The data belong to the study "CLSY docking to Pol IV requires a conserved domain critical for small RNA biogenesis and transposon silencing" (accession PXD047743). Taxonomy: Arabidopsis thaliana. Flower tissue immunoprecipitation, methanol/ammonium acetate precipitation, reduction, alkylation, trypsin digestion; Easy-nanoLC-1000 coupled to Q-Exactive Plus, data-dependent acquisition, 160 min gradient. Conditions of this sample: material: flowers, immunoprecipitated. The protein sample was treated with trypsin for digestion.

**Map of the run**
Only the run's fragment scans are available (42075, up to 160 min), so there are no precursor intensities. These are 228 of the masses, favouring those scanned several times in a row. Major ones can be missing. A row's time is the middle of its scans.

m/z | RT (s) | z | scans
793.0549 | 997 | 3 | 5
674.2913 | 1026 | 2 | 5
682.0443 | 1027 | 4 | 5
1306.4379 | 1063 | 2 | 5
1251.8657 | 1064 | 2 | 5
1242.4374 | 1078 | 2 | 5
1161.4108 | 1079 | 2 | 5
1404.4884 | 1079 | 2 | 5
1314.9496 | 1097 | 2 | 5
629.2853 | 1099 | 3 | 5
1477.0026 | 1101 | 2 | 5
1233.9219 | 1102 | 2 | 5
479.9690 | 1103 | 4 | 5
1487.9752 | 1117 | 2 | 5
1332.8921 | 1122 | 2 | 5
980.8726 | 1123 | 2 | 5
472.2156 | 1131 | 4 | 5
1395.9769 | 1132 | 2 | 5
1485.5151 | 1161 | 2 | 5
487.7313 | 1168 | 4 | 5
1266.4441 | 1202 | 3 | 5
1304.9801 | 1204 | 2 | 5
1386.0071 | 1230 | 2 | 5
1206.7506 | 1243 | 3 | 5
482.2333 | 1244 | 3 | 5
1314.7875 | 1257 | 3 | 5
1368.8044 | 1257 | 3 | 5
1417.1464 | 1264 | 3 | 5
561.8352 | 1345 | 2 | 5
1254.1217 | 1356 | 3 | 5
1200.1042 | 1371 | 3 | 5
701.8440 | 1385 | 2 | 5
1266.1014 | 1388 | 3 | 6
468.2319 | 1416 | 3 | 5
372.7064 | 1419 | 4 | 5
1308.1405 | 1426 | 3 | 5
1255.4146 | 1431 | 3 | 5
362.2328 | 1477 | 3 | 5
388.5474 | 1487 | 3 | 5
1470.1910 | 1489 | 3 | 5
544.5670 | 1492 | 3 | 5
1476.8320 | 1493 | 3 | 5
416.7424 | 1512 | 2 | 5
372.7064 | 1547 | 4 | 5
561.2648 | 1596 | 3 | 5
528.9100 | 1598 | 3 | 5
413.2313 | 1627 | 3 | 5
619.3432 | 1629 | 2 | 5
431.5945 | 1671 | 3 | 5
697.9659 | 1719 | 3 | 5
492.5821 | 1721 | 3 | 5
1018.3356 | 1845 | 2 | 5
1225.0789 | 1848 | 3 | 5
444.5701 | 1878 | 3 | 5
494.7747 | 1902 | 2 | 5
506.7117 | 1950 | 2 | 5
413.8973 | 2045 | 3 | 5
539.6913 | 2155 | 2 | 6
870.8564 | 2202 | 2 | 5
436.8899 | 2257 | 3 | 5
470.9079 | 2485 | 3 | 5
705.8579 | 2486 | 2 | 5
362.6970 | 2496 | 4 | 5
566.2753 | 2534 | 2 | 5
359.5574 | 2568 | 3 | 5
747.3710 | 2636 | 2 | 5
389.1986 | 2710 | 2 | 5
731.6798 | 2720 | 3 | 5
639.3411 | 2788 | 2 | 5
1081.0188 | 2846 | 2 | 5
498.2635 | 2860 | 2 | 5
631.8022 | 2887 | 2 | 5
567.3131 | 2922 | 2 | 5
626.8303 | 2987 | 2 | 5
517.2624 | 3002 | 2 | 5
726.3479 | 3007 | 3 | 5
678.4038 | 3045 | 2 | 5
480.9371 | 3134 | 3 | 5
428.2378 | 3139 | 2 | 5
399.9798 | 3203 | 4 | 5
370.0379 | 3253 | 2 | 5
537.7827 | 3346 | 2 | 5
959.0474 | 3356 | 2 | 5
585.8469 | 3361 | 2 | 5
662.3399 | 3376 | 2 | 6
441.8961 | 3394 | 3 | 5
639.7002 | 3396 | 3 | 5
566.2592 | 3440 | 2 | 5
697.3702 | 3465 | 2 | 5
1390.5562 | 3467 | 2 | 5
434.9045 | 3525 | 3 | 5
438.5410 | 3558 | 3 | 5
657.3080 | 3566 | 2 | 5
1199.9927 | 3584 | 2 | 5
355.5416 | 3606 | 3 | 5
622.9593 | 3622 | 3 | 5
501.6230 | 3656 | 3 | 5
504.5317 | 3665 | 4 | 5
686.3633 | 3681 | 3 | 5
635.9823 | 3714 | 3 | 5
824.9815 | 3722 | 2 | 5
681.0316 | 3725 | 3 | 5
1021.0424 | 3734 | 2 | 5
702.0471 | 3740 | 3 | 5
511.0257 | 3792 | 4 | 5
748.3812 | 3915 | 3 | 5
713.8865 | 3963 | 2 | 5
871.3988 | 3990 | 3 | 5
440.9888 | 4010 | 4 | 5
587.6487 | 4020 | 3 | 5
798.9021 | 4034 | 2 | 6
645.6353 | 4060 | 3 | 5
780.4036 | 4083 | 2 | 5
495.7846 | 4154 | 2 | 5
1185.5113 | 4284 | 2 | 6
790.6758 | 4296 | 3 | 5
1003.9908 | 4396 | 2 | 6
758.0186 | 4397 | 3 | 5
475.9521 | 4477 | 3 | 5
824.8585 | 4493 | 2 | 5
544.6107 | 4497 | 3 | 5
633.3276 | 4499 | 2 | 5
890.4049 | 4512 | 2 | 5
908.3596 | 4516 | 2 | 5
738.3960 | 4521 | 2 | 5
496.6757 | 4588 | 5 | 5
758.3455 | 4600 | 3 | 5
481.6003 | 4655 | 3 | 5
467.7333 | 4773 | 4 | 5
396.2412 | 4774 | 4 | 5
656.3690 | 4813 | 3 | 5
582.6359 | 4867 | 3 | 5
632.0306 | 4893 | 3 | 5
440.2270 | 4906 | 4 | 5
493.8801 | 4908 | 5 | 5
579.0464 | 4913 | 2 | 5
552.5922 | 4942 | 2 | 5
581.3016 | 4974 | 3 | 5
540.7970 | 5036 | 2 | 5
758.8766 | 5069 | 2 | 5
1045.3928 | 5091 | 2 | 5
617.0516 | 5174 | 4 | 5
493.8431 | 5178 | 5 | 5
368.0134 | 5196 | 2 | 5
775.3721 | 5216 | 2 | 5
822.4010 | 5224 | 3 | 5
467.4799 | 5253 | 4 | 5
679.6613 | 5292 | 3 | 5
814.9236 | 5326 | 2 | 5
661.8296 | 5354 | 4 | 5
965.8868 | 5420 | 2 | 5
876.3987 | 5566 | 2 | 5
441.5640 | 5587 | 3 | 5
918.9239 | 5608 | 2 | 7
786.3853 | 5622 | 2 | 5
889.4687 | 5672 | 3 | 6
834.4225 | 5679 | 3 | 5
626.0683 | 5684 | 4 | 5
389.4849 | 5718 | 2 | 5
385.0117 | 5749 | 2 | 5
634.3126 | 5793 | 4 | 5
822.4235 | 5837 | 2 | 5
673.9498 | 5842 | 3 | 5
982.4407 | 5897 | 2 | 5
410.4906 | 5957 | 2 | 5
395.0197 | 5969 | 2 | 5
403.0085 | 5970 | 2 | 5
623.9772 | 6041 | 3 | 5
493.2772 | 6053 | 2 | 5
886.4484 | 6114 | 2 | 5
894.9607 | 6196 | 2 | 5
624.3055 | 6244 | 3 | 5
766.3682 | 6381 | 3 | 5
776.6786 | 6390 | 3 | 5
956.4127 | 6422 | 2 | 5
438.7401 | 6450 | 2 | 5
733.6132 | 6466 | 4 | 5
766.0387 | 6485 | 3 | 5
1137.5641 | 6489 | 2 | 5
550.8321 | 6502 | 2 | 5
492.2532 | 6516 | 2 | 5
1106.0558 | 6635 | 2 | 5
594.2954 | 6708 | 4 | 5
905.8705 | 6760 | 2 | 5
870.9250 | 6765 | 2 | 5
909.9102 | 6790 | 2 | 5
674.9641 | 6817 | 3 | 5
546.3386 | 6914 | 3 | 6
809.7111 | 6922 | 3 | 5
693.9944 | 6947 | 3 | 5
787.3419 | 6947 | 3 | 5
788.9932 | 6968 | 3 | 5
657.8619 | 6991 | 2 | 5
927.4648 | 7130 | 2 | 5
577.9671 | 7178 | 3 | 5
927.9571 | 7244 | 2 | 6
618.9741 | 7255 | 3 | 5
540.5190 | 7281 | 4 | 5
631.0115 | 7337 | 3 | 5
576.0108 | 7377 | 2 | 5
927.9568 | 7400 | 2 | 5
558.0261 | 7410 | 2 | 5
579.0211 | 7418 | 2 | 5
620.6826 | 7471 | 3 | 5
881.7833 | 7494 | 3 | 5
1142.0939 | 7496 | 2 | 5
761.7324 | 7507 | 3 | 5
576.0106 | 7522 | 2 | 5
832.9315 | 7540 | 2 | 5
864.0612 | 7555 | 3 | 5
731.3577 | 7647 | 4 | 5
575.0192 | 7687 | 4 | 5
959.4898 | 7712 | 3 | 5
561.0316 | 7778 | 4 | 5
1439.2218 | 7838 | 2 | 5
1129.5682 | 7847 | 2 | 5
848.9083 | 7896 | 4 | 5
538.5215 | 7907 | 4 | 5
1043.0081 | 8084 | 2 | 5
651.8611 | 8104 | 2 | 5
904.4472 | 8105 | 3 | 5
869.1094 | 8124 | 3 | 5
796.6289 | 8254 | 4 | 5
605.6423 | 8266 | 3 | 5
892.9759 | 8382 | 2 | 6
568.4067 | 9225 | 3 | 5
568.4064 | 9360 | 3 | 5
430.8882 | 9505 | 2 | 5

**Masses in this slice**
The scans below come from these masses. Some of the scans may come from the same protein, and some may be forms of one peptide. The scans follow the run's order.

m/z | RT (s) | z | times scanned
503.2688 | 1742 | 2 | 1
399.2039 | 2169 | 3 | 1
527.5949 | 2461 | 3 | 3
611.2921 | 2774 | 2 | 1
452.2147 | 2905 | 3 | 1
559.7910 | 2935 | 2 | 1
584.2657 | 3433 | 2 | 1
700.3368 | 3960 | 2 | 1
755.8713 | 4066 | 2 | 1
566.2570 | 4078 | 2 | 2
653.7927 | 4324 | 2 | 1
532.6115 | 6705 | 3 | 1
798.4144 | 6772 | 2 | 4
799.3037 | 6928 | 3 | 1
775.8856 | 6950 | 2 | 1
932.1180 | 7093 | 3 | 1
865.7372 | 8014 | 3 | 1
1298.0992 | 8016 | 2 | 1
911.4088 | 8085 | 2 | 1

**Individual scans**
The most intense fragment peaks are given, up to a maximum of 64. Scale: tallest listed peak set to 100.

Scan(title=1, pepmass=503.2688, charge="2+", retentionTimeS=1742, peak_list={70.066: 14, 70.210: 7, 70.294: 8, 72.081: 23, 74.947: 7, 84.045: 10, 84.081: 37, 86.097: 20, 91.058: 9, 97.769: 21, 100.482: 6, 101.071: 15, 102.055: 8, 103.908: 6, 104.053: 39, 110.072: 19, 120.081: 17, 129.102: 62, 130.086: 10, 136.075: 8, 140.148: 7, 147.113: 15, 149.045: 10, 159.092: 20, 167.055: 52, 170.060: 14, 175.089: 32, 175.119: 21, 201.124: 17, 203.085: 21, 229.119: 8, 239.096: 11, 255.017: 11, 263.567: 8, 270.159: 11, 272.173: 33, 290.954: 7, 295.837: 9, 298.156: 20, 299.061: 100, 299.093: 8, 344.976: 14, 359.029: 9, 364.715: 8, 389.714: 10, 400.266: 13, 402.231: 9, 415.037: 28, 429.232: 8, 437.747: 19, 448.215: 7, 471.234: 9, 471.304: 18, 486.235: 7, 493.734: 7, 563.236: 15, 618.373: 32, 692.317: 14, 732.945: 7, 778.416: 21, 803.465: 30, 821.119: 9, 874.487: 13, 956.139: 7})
Candidates, best first:
#1 MAGQFAKPR (confidence 0.99)
From: Phospho-2-dehydro-3-deoxyheptonate aldolase 2, chloroplastic (DHS2, Q00218) (or a close relative)
Peaks accounted for: 175.119 y1+, 272.173 y2+, 400.266 y3+, 471.304 y4+, 618.373 y5+, 803.465 y7+, 402.231 y7++, 874.487 y8+, 437.747 y8++, 203.085 b2+, 429.232 y8-NH3++, 175.089 a2+, 70.066 Imm-P, 84.045 Imm-Q-NH3, 84.081 Imm-K-NH3, 101.071 Imm-Q, 104.053 Imm-M, 120.081 Imm-F

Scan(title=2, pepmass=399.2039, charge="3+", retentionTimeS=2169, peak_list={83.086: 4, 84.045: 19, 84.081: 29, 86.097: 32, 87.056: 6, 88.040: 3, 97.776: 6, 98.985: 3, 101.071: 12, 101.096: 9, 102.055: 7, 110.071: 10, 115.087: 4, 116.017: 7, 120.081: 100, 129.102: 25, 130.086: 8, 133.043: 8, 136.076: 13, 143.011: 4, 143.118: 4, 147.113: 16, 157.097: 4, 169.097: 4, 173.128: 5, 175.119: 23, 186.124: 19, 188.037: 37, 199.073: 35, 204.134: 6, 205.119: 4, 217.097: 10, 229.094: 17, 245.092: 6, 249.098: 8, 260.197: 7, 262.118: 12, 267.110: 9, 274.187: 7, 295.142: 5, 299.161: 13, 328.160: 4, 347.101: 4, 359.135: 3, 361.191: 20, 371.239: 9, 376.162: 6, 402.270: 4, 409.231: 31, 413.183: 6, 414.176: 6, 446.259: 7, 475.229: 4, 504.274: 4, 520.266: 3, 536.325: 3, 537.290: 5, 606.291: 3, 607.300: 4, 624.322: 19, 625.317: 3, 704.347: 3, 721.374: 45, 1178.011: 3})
Candidates, best first:
#1 FNNVPSQPHR (confidence 0.99)
From: Protein PHLOEM UNLOADING MODULATOR (PLM, Q9XIG2)
Peaks accounted for: 175.119 y1+, 409.231 y3+, 205.119 y3++, 537.290 y4+, 624.322 y5+, 721.374 y6+, 361.191 y6++, 262.118 b2+, 376.162 b3+, 475.229 b4+, 520.266 y4-NH3+, 607.300 y5-NH3+, 704.347 y6-NH3+, 245.092 b2-NH3+, 359.135 b3-NH3+, 328.160 internal-NNV, 84.045 Imm-Q-NH3, 87.056 Imm-N, 101.071 Imm-Q, 110.071 Imm-H, 120.081 Imm-F

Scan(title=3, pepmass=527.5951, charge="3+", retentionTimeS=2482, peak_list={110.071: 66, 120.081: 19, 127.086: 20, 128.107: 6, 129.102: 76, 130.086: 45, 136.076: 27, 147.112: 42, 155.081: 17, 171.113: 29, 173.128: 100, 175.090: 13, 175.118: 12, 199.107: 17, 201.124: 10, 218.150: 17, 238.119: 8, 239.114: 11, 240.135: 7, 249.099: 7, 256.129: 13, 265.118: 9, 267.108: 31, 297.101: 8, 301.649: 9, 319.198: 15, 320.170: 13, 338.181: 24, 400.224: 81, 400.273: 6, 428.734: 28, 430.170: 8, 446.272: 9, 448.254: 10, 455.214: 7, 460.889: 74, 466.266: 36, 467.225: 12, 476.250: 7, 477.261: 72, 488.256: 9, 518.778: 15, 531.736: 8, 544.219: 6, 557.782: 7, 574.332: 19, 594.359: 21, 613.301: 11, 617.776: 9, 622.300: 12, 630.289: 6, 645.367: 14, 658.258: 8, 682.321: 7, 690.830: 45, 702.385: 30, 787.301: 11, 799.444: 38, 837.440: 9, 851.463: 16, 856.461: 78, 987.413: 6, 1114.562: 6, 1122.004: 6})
Candidates, best first:
#1 SIHEYNNEKFTAK (confidence 0.99)
From: Uncharacterized protein T13M11.2 (T13M11.2, Q9SYA2)
Peaks accounted for: 147.112 y1+, 218.150 y2+, 319.198 y3+, 466.266 y4+, 594.359 y5+, 837.440 y7+, 476.250 y8++, 1114.562 y9+, 557.782 y9++, 622.300 y10++, 690.830 y11++, 460.889 y11+++, 201.124 b2+, 338.181 b3+, 467.225 b4+, 630.289 b5+, 987.413 b8+, 682.321 b11++, 129.102 y1-H2O+, 130.086 y1-NH3+, 448.254 y4-H2O+, 613.301 y10-H2O++, 320.170 b3-H2O+, 173.128 a2+, 239.114 internal-HE-CO, 249.099 internal-HE-H2O, 267.108 internal-HE, 430.170 internal-HEY, 544.219 internal-HEYN, 110.071 Imm-H, 120.081 Imm-F, 136.076 Imm-Y

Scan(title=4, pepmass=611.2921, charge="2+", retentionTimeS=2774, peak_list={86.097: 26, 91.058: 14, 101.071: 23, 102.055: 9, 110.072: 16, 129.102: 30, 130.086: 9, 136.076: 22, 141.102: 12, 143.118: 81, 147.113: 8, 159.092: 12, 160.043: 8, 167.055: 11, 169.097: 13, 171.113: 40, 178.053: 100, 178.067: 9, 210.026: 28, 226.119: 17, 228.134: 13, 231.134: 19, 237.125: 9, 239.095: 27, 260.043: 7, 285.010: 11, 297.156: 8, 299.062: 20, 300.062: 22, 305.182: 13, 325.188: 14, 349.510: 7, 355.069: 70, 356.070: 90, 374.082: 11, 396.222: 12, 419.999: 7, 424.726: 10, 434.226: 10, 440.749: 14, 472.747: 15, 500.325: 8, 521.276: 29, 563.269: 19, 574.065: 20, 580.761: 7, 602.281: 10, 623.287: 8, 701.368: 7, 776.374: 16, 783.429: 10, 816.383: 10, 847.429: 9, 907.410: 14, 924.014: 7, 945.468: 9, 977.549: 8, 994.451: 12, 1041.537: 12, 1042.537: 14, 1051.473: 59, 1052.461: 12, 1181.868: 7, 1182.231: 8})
Candidates, best first:
#1 AVGSMNVEEGTK (confidence 0.99)
From: Sugar transport protein 2 (STP2, Q9LNV3)
Peaks accounted for: 147.113 y1+, 305.182 y3+, 434.226 y4+, 563.269 y5+, 776.374 y7+, 907.410 y8+, 994.451 y9+, 1051.473 y10+, 171.113 b2+, 228.134 b3+, 129.102 y1-H2O+, 130.086 y1-NH3+, 231.134 y2-NH3+, 297.156 b4-H2O+, 143.118 a2+, 602.281 precursor-H2O++, 102.055 Imm-E

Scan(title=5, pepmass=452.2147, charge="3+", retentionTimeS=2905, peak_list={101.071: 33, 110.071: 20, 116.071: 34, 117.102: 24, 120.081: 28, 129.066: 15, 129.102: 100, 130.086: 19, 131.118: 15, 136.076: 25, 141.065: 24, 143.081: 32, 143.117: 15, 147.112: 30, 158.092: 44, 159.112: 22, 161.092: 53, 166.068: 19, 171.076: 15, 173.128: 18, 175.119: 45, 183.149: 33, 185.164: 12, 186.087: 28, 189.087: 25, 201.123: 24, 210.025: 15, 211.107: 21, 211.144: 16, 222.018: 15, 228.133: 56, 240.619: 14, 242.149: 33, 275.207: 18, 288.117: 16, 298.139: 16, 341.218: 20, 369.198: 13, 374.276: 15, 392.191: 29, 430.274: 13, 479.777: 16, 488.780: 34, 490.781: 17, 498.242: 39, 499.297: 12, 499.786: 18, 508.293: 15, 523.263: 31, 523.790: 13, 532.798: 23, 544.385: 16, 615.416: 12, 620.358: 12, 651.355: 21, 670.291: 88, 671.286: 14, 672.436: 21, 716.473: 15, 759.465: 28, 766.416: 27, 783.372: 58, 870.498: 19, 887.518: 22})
Candidates, best first:
#1 NAADTVIGDEGHR (confidence 0.99)
From: ABC transporter G family member 18 (ABCG18, Q9M2V5)
Peaks accounted for: 175.119 y1+, 369.198 y3+, 498.242 y4+, 670.291 y6+, 783.372 y7+, 392.191 y7++, 186.087 b2+, 240.619 y4-H2O++, 158.092 a2+, 288.117 internal-ADT, 110.071 Imm-H

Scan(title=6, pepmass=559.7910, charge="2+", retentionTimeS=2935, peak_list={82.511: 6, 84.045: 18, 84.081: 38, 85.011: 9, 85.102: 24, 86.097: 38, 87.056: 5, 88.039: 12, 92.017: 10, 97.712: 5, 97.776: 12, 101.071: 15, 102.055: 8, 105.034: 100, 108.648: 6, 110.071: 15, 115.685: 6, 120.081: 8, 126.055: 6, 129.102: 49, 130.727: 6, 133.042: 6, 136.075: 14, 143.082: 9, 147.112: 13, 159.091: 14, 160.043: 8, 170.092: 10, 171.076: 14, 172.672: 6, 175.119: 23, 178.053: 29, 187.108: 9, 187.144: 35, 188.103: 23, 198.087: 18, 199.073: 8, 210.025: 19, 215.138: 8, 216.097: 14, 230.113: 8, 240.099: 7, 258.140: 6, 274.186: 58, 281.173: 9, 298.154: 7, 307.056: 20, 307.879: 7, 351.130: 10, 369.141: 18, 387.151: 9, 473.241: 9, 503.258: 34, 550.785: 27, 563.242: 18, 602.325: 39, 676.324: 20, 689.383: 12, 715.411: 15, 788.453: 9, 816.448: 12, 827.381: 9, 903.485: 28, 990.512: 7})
Candidates, best first:
#1 QSSTLVNDVR (confidence 0.90)
From: ENHANCED DISEASE RESISTANCE protein (DUF1336) (At5g35180, F4JYC1)
Peaks accounted for: 175.119 y1+, 274.186 y2+, 503.258 y4+, 602.325 y5+, 715.411 y6+, 816.448 y7+, 903.485 y8+, 990.512 y9+, 216.097 b2+, 198.087 b2-H2O+, 199.073 b2-NH3+, 387.151 b4-NH3+, 827.381 b8-H2O+, 101.071 a1+, 188.103 a2+, 550.785 precursor-H2O++, 84.045 Imm-Q-NH3, 86.097 Imm-L/I, 87.056 Imm-N, 88.039 Imm-D

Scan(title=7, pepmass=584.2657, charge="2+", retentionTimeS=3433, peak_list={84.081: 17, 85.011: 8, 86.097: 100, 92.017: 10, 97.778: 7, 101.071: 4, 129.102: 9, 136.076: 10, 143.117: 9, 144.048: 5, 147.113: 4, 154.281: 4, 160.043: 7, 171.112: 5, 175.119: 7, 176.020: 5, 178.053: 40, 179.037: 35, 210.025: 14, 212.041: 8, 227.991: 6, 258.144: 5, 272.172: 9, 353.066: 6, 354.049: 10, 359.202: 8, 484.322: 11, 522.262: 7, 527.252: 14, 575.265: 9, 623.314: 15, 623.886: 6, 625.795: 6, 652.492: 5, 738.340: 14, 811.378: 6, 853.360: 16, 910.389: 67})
Candidates, best first:
#1 SGLGDDTYSPR (confidence 0.99)
From: 3-ketoacyl-CoA synthase 13 (HIC, Q9ZUZ0) (or a close relative)
Peaks accounted for: 175.119 y1+, 272.172 y2+, 359.202 y3+, 522.262 y4+, 623.314 y5+, 738.340 y6+, 853.360 y7+, 910.389 y8+, 258.144 b3+, 575.265 precursor-H2O++, 143.117 internal-GL-CO, 171.112 internal-GL, 86.097 Imm-L/I, 136.076 Imm-Y

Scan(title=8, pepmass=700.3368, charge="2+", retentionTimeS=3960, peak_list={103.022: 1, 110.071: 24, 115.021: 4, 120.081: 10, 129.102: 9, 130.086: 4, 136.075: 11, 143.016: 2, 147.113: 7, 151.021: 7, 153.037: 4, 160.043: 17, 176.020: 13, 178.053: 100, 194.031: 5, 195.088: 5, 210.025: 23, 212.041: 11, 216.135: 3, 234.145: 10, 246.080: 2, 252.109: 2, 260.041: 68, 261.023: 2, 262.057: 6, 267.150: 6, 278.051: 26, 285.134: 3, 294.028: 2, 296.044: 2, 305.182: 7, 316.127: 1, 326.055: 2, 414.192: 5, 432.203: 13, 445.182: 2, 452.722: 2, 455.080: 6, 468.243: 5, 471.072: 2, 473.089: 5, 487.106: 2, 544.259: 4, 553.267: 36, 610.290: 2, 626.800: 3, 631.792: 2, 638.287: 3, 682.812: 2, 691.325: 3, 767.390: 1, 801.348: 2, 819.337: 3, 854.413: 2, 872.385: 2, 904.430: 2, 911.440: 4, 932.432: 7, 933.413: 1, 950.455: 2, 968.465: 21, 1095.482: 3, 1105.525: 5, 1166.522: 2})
Candidates, best first:
#1 FFHGGSEGLYASK (confidence 0.99)
From: Uncharacterized protein T13M11.2 (T13M11.2, Q9SYA2)
Peaks accounted for: 147.113 y1+, 234.145 y2+, 305.182 y3+, 468.243 y4+, 767.390 y7+, 854.413 y8+, 911.440 y9+, 968.465 y10+, 1105.525 y11+, 553.267 y11++, 626.800 y12++, 432.203 b3+, 819.337 b8+, 932.432 b9+, 1095.482 b10+, 1166.522 b11+, 129.102 y1-H2O+, 130.086 y1-NH3+, 216.135 y2-H2O+, 950.455 y10-H2O+, 544.259 y11-H2O++, 414.192 b3-H2O+, 267.150 a2+, 904.430 a9+, 691.325 precursor-H2O++, 252.109 internal-HGG, 110.071 Imm-H, 120.081 Imm-F, 136.075 Imm-Y

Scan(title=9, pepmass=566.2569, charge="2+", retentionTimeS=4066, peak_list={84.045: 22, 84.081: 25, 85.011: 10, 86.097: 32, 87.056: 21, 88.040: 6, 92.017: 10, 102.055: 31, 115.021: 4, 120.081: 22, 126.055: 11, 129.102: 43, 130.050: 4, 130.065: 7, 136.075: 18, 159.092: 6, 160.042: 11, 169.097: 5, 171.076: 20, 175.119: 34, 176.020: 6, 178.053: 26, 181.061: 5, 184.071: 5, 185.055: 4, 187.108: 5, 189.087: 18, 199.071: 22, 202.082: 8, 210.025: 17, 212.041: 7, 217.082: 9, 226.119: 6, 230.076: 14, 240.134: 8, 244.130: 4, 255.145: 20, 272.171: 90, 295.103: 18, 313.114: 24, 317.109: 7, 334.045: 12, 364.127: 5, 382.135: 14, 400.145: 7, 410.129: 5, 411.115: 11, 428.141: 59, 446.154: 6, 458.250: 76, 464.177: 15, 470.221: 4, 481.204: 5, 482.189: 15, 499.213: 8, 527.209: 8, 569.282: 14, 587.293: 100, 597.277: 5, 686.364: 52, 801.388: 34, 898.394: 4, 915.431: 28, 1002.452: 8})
Candidates, best first:
#1 ESNDVEWPR (confidence 0.99)
From: Uncharacterized protein T13M11.2 (T13M11.2, Q9SYA2)
Peaks accounted for: 175.119 y1+, 272.171 y2+, 458.250 y3+, 587.293 y4+, 686.364 y5+, 801.388 y6+, 915.431 y7+, 217.082 b2+, 446.154 b4+, 255.145 y2-NH3+, 569.282 y4-H2O+, 199.071 b2-H2O+, 313.114 b3-H2O+, 428.141 b4-H2O+, 527.209 b5-H2O+, 102.055 a1+, 189.087 a2+, 184.071 internal-SN-H2O, 202.082 internal-SN, 230.076 internal-ND, 317.109 internal-SND, 84.045 Imm-E-H2O, 87.056 Imm-N, 88.040 Imm-D, 159.092 Imm-W

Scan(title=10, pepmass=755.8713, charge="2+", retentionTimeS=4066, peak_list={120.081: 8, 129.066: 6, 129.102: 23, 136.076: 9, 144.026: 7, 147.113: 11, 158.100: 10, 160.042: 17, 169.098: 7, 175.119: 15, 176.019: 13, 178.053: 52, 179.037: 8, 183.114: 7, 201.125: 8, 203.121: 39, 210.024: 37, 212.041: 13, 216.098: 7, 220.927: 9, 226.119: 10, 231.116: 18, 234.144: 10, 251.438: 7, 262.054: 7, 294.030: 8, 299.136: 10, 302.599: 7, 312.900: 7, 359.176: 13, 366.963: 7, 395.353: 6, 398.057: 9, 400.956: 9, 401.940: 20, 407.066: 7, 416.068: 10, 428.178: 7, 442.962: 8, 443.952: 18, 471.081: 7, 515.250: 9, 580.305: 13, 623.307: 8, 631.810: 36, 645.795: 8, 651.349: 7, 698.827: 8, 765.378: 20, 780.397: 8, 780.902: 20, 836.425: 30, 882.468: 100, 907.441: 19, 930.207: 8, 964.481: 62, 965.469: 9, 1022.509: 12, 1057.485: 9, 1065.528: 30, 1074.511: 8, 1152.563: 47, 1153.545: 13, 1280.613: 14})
Candidates, best first:
#1 MVQSTGAANAEYLR (confidence 0.99)
From: ABC transporter C family member 2 (ABCC2, Q42093)
Peaks accounted for: 175.119 y1+, 580.305 y4+, 651.349 y5+, 765.378 y6+, 836.425 y7+, 964.481 y9+, 1065.528 y10+, 1152.563 y11+, 1280.613 y12+, 231.116 b2+, 359.176 b3+, 631.810 y12-H2O++, 203.121 a2+, 136.076 Imm-Y

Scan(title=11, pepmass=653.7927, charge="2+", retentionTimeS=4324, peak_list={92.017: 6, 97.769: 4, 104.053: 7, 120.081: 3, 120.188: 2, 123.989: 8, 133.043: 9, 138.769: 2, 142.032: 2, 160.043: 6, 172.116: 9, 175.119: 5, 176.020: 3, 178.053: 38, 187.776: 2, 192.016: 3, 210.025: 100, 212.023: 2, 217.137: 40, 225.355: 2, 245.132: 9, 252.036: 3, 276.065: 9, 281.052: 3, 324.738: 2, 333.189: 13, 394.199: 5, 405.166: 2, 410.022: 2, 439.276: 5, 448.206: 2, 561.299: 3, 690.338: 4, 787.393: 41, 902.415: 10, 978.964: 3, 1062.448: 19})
Candidates, best first:
#1 MIC[+57.0215]DPELDGTR (confidence 0.99)
From: Uncharacterized protein T13M11.2 (T13M11.2, Q9SYA2)
Peaks accounted for: 175.119 y1+, 333.189 y3+, 448.206 y4+, 561.299 y5+, 690.338 y6+, 787.393 y7+, 394.199 y7++, 902.415 y8+, 1062.448 y9+, 245.132 b2+, 405.166 b3+, 217.137 a2+, 276.065 internal-C[+57.0215]D, 104.053 Imm-M, 133.043 Imm-C(cam)

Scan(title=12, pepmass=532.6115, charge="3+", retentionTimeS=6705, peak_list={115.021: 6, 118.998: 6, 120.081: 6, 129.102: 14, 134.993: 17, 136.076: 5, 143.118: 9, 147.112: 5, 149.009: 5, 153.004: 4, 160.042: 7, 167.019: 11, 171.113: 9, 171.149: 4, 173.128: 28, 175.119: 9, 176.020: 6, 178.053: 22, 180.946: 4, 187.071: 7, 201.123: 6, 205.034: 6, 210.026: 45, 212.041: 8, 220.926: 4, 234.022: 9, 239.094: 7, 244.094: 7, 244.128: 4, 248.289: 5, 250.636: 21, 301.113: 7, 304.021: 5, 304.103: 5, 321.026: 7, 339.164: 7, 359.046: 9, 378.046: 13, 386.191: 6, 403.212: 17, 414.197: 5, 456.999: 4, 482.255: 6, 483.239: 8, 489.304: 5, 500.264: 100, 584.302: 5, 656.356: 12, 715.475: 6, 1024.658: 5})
Candidates, best first:
#1 GLDQGILGGEGVPPMR (confidence 0.90)
From: Photosynthetic NDH subunit of lumenal location 4, chloroplastic (PNSL4, Q9SCY3)
Peaks accounted for: 175.119 y1+, 403.212 y3+, 500.264 y4+, 250.636 y4++, 656.356 y6+, 171.113 b2+, 414.197 b4+, 584.302 b6+, 482.255 y4-H2O+, 483.239 y4-NH3+, 143.118 a2+, 244.094 internal-GGE, 301.113 internal-DQG

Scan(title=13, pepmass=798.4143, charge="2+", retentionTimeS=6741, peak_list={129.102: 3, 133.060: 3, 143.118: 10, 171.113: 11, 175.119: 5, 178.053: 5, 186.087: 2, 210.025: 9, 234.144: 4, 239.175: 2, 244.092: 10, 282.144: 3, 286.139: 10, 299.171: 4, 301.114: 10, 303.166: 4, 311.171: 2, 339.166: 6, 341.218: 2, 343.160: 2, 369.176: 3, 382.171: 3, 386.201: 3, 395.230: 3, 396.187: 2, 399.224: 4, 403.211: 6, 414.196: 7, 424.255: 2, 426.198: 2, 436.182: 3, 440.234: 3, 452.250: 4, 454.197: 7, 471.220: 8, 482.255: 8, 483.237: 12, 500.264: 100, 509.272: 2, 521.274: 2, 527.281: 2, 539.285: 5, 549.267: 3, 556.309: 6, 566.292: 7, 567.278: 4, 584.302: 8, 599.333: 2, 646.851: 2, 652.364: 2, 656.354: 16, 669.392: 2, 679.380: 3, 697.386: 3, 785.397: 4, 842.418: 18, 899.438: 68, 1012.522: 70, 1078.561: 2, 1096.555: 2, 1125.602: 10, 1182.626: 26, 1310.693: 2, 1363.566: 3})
The same neutral mass as scan 12, at another charge. The peaks in common include that scan's b2+, b4+, b6+, y1+, y3+, y4+ and y6+.
Candidates, best first:
#1 GLDQGILGGEGVPPMR (confidence 0.99)
From: Photosynthetic NDH subunit of lumenal location 4, chloroplastic (PNSL4, Q9SCY3)
Peaks accounted for: 175.119 y1+, 403.211 y3+, 500.264 y4+, 599.333 y5+, 656.354 y6+, 785.397 y7+, 842.418 y8+, 899.438 y9+, 1012.522 y10+, 1125.602 y11+, 1182.626 y12+, 1310.693 y13+, 171.113 b2+, 286.139 b3+, 414.196 b4+, 471.220 b5+, 584.302 b6+, 697.386 b7+, 1096.555 b12+, 482.255 y4-H2O+, 483.237 y4-NH3+, 396.187 b4-H2O+, 454.197 b5-NH3+, 566.292 b6-H2O+, 567.278 b6-NH3+, 679.380 b7-H2O+, 1078.561 b12-H2O+, 143.118 a2+, 386.201 a4+, 556.309 a6+, 669.392 a7+, 186.087 internal-QG, 244.092 internal-DQ, 299.171 internal-QGI, 301.114 internal-DQG, 341.218 internal-GILG, 343.160 internal-GEGV

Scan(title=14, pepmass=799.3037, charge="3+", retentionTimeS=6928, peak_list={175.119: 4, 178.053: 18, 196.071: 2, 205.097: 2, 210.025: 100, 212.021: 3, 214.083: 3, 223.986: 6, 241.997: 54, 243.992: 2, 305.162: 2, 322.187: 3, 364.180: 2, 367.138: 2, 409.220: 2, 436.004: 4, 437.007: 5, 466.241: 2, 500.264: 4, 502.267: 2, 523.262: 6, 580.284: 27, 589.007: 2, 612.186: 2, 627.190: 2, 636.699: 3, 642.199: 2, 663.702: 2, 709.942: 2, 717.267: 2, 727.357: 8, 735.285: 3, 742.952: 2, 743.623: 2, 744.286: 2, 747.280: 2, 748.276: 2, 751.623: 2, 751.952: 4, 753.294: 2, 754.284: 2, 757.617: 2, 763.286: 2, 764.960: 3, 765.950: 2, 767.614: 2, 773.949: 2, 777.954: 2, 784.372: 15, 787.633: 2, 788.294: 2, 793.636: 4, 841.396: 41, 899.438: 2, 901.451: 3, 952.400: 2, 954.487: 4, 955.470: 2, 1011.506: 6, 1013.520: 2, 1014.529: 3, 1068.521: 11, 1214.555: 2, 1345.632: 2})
Candidates, best first: no reliable match

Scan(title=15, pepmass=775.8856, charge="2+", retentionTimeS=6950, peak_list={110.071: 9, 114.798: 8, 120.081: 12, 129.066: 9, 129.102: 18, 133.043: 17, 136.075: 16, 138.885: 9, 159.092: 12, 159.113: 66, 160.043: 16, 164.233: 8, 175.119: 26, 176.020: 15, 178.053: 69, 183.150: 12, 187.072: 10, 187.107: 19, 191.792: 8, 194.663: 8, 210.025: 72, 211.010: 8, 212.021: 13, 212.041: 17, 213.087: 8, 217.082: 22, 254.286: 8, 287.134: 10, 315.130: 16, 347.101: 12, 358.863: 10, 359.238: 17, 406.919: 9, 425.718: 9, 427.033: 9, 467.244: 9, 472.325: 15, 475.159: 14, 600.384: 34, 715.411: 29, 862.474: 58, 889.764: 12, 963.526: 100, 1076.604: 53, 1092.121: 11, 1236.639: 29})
Candidates, best first:
#1 AGGEC[+57.0215]LTFDQLALR (confidence 0.99)
From: Large ribosomal subunit protein eL18y (RPL18B, P42791) (or a close relative)
Peaks accounted for: 175.119 y1+, 359.238 y3+, 472.325 y4+, 600.384 y5+, 715.411 y6+, 862.474 y7+, 963.526 y8+, 1076.604 y9+, 1236.639 y10+, 129.066 b2+, 315.130 b4+, 475.159 b5+, 287.134 a4+, 187.072 internal-GE, 347.101 internal-GEC[+57.0215], 120.081 Imm-F, 133.043 Imm-C(cam)

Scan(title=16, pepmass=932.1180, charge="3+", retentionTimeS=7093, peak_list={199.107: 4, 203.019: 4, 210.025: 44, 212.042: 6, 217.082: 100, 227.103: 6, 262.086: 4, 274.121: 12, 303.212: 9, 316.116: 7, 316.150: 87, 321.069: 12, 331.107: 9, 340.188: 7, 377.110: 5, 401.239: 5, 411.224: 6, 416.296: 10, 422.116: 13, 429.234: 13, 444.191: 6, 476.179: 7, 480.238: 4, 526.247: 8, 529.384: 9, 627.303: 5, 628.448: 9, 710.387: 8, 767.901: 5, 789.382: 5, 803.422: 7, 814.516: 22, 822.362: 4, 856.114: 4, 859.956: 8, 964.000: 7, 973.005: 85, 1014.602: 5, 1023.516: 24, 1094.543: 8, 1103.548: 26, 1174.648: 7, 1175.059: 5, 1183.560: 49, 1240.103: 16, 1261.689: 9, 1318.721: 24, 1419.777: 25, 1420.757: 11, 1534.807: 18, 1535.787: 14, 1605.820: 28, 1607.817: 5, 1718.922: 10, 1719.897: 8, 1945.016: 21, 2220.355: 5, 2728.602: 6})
Candidates, best first:
#1 SEVIC[+57.0215]C[+57.0215]TPELADTGSC[+57.0215]SLGEVIIKR (confidence 0.99)
From: Uncharacterized protein T13M11.2 (T13M11.2, Q9SYA2)
Peaks accounted for: 303.212 y2+, 416.296 y3+, 529.384 y4+, 628.448 y5+, 814.516 y7+, 1174.648 y10+, 1261.689 y11+, 1318.721 y12+, 1419.777 y13+, 710.387 y13++, 1534.807 y14+, 767.901 y14++, 1605.820 y15+, 803.422 y15++, 1718.922 y16+, 859.956 y16++, 1945.016 y18+, 973.005 y18++, 1023.516 y19++, 1103.548 y20++, 1183.560 y21++, 1240.103 y22++, 217.082 b2+, 316.150 b3+, 429.234 b4+, 964.000 y18-H2O++, 1094.543 y20-H2O++, 1175.059 y21-NH3++, 411.224 b4-H2O+, 401.239 a4+, 199.107 internal-TP, 227.103 internal-PE, 262.086 internal-C[+57.0215]T, 274.121 internal-IC[+57.0215], 321.069 internal-C[+57.0215]C[+57.0215], 340.188 internal-PEL, 422.116 internal-C[+57.0215]C[+57.0215]T, 526.247 internal-PELAD

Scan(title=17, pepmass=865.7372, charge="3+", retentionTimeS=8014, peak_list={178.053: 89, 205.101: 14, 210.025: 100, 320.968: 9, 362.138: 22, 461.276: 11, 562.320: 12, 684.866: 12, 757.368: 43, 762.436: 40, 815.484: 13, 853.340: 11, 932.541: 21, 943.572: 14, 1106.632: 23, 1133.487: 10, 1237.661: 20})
Candidates, best first:
#1 YSYLAETGDEFEEEGISLTGSGIK (confidence 0.60)
From: Uncharacterized protein T13M11.2 (T13M11.2, Q9SYA2), if the peptide is right
Peaks accounted for: 461.276 y5+, 562.320 y6+, 762.436 y8+, 932.541 y10+

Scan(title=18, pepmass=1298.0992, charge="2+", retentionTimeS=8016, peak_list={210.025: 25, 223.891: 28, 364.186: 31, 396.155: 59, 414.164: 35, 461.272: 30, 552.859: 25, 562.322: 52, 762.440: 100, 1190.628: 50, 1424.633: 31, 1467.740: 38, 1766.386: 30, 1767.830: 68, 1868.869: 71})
Candidates, best first:
#1 YSYLAETGDEFEEEGISLTGSGIK (confidence 0.90)
From: Uncharacterized protein T13M11.2 (T13M11.2, Q9SYA2)
Peaks accounted for: 461.272 y5+, 562.322 y6+, 762.440 y8+, 1190.628 y12+, 1767.830 y17+, 1868.869 y18+, 414.164 b3+, 396.155 b3-H2O+, 364.186 internal-SYL

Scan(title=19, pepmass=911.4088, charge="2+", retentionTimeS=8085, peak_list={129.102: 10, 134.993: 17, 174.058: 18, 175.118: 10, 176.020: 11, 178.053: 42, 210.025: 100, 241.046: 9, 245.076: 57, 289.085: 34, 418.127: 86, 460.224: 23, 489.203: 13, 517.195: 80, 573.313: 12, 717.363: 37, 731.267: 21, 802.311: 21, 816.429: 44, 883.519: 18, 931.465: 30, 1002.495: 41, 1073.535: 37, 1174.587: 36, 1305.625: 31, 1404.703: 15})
Candidates, best first:
#1 [+42.0106]-MDEVMTAADVGSLGGGNR (confidence 0.99)
From: Acid phosphatase/vanadium-dependent haloperoxidase-related protein (AXX17_At3g23170, A0A178VGM3)
Peaks accounted for: 175.118 y1+, 460.224 y5+, 573.313 y6+, 717.363 y8+, 816.429 y9+, 931.465 y10+, 1002.495 y11+, 1073.535 y12+, 1174.587 y13+, 1305.625 y14+, 1404.703 y15+, 174.058 b1+, 289.085 b2+, 418.127 b3+, 517.195 b4+, 731.267 b6-H2O+, 802.311 b7-H2O+, 489.203 a4+, 245.076 internal-DE

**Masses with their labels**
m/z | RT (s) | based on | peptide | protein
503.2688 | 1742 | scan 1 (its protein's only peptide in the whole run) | MAGQFAKPR | DHS2 (or a close relative) (rests on one peptide)
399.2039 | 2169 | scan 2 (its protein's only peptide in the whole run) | FNNVPSQPHR | PLM (rests on one peptide)
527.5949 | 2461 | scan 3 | SIHEYNNEKFTAK | T13M11.2
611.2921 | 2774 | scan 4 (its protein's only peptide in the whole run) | AVGSMNVEEGTK | STP2 (rests on one peptide)
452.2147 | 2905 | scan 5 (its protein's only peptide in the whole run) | NAADTVIGDEGHR | ABCG18 (rests on one peptide)
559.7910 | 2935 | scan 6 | QSSTLVNDVR | ENHANCED DISEASE RESISTANCE protein (DUF1336) (F4JYC1)
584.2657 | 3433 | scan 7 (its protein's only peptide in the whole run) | SGLGDDTYSPR | HIC (or a close relative) (rests on one peptide)
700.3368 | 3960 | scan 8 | FFHGGSEGLYASK | T13M11.2
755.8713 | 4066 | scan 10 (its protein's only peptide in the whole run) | MVQSTGAANAEYLR | ABCC2 (rests on one peptide)
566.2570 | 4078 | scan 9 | ESNDVEWPR | T13M11.2
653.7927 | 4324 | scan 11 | MIC[+57.0215]DPELDGTR | T13M11.2
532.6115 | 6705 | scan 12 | GLDQGILGGEGVPPMR | PNSL4
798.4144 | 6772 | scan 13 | GLDQGILGGEGVPPMR | PNSL4
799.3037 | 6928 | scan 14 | unassigned | -
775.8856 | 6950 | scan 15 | AGGEC[+57.0215]LTFDQLALR | RPL18B (or a close relative)
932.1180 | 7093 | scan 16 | SEVIC[+57.0215]C[+57.0215]TPELADTGSC[+57.0215]SLGEVIIKR | T13M11.2
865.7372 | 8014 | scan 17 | YSYLAETGDEFEEEGISLTGSGIK (uncertain) | T13M11.2, if the peptide is right
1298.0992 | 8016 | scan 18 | YSYLAETGDEFEEEGISLTGSGIK | T13M11.2
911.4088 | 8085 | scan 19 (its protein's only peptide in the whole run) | [+42.0106]-MDEVMTAADVGSLGGGNR | Acid phosphatase/vanadium-dependent haloperoxidase-related protein (A0A178VGM3) (rests on one peptide)

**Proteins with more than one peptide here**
- Scans 3, 8, 9, 11, 16 and 18: 6 peptides of Uncharacterized protein T13M11.2 (T13M11.2, Q9SYA2). These scans cover residues 26-38, 43-55, 122-155, 188-198 and 487-510 of its 534 residues. Scan 17 may belong here too.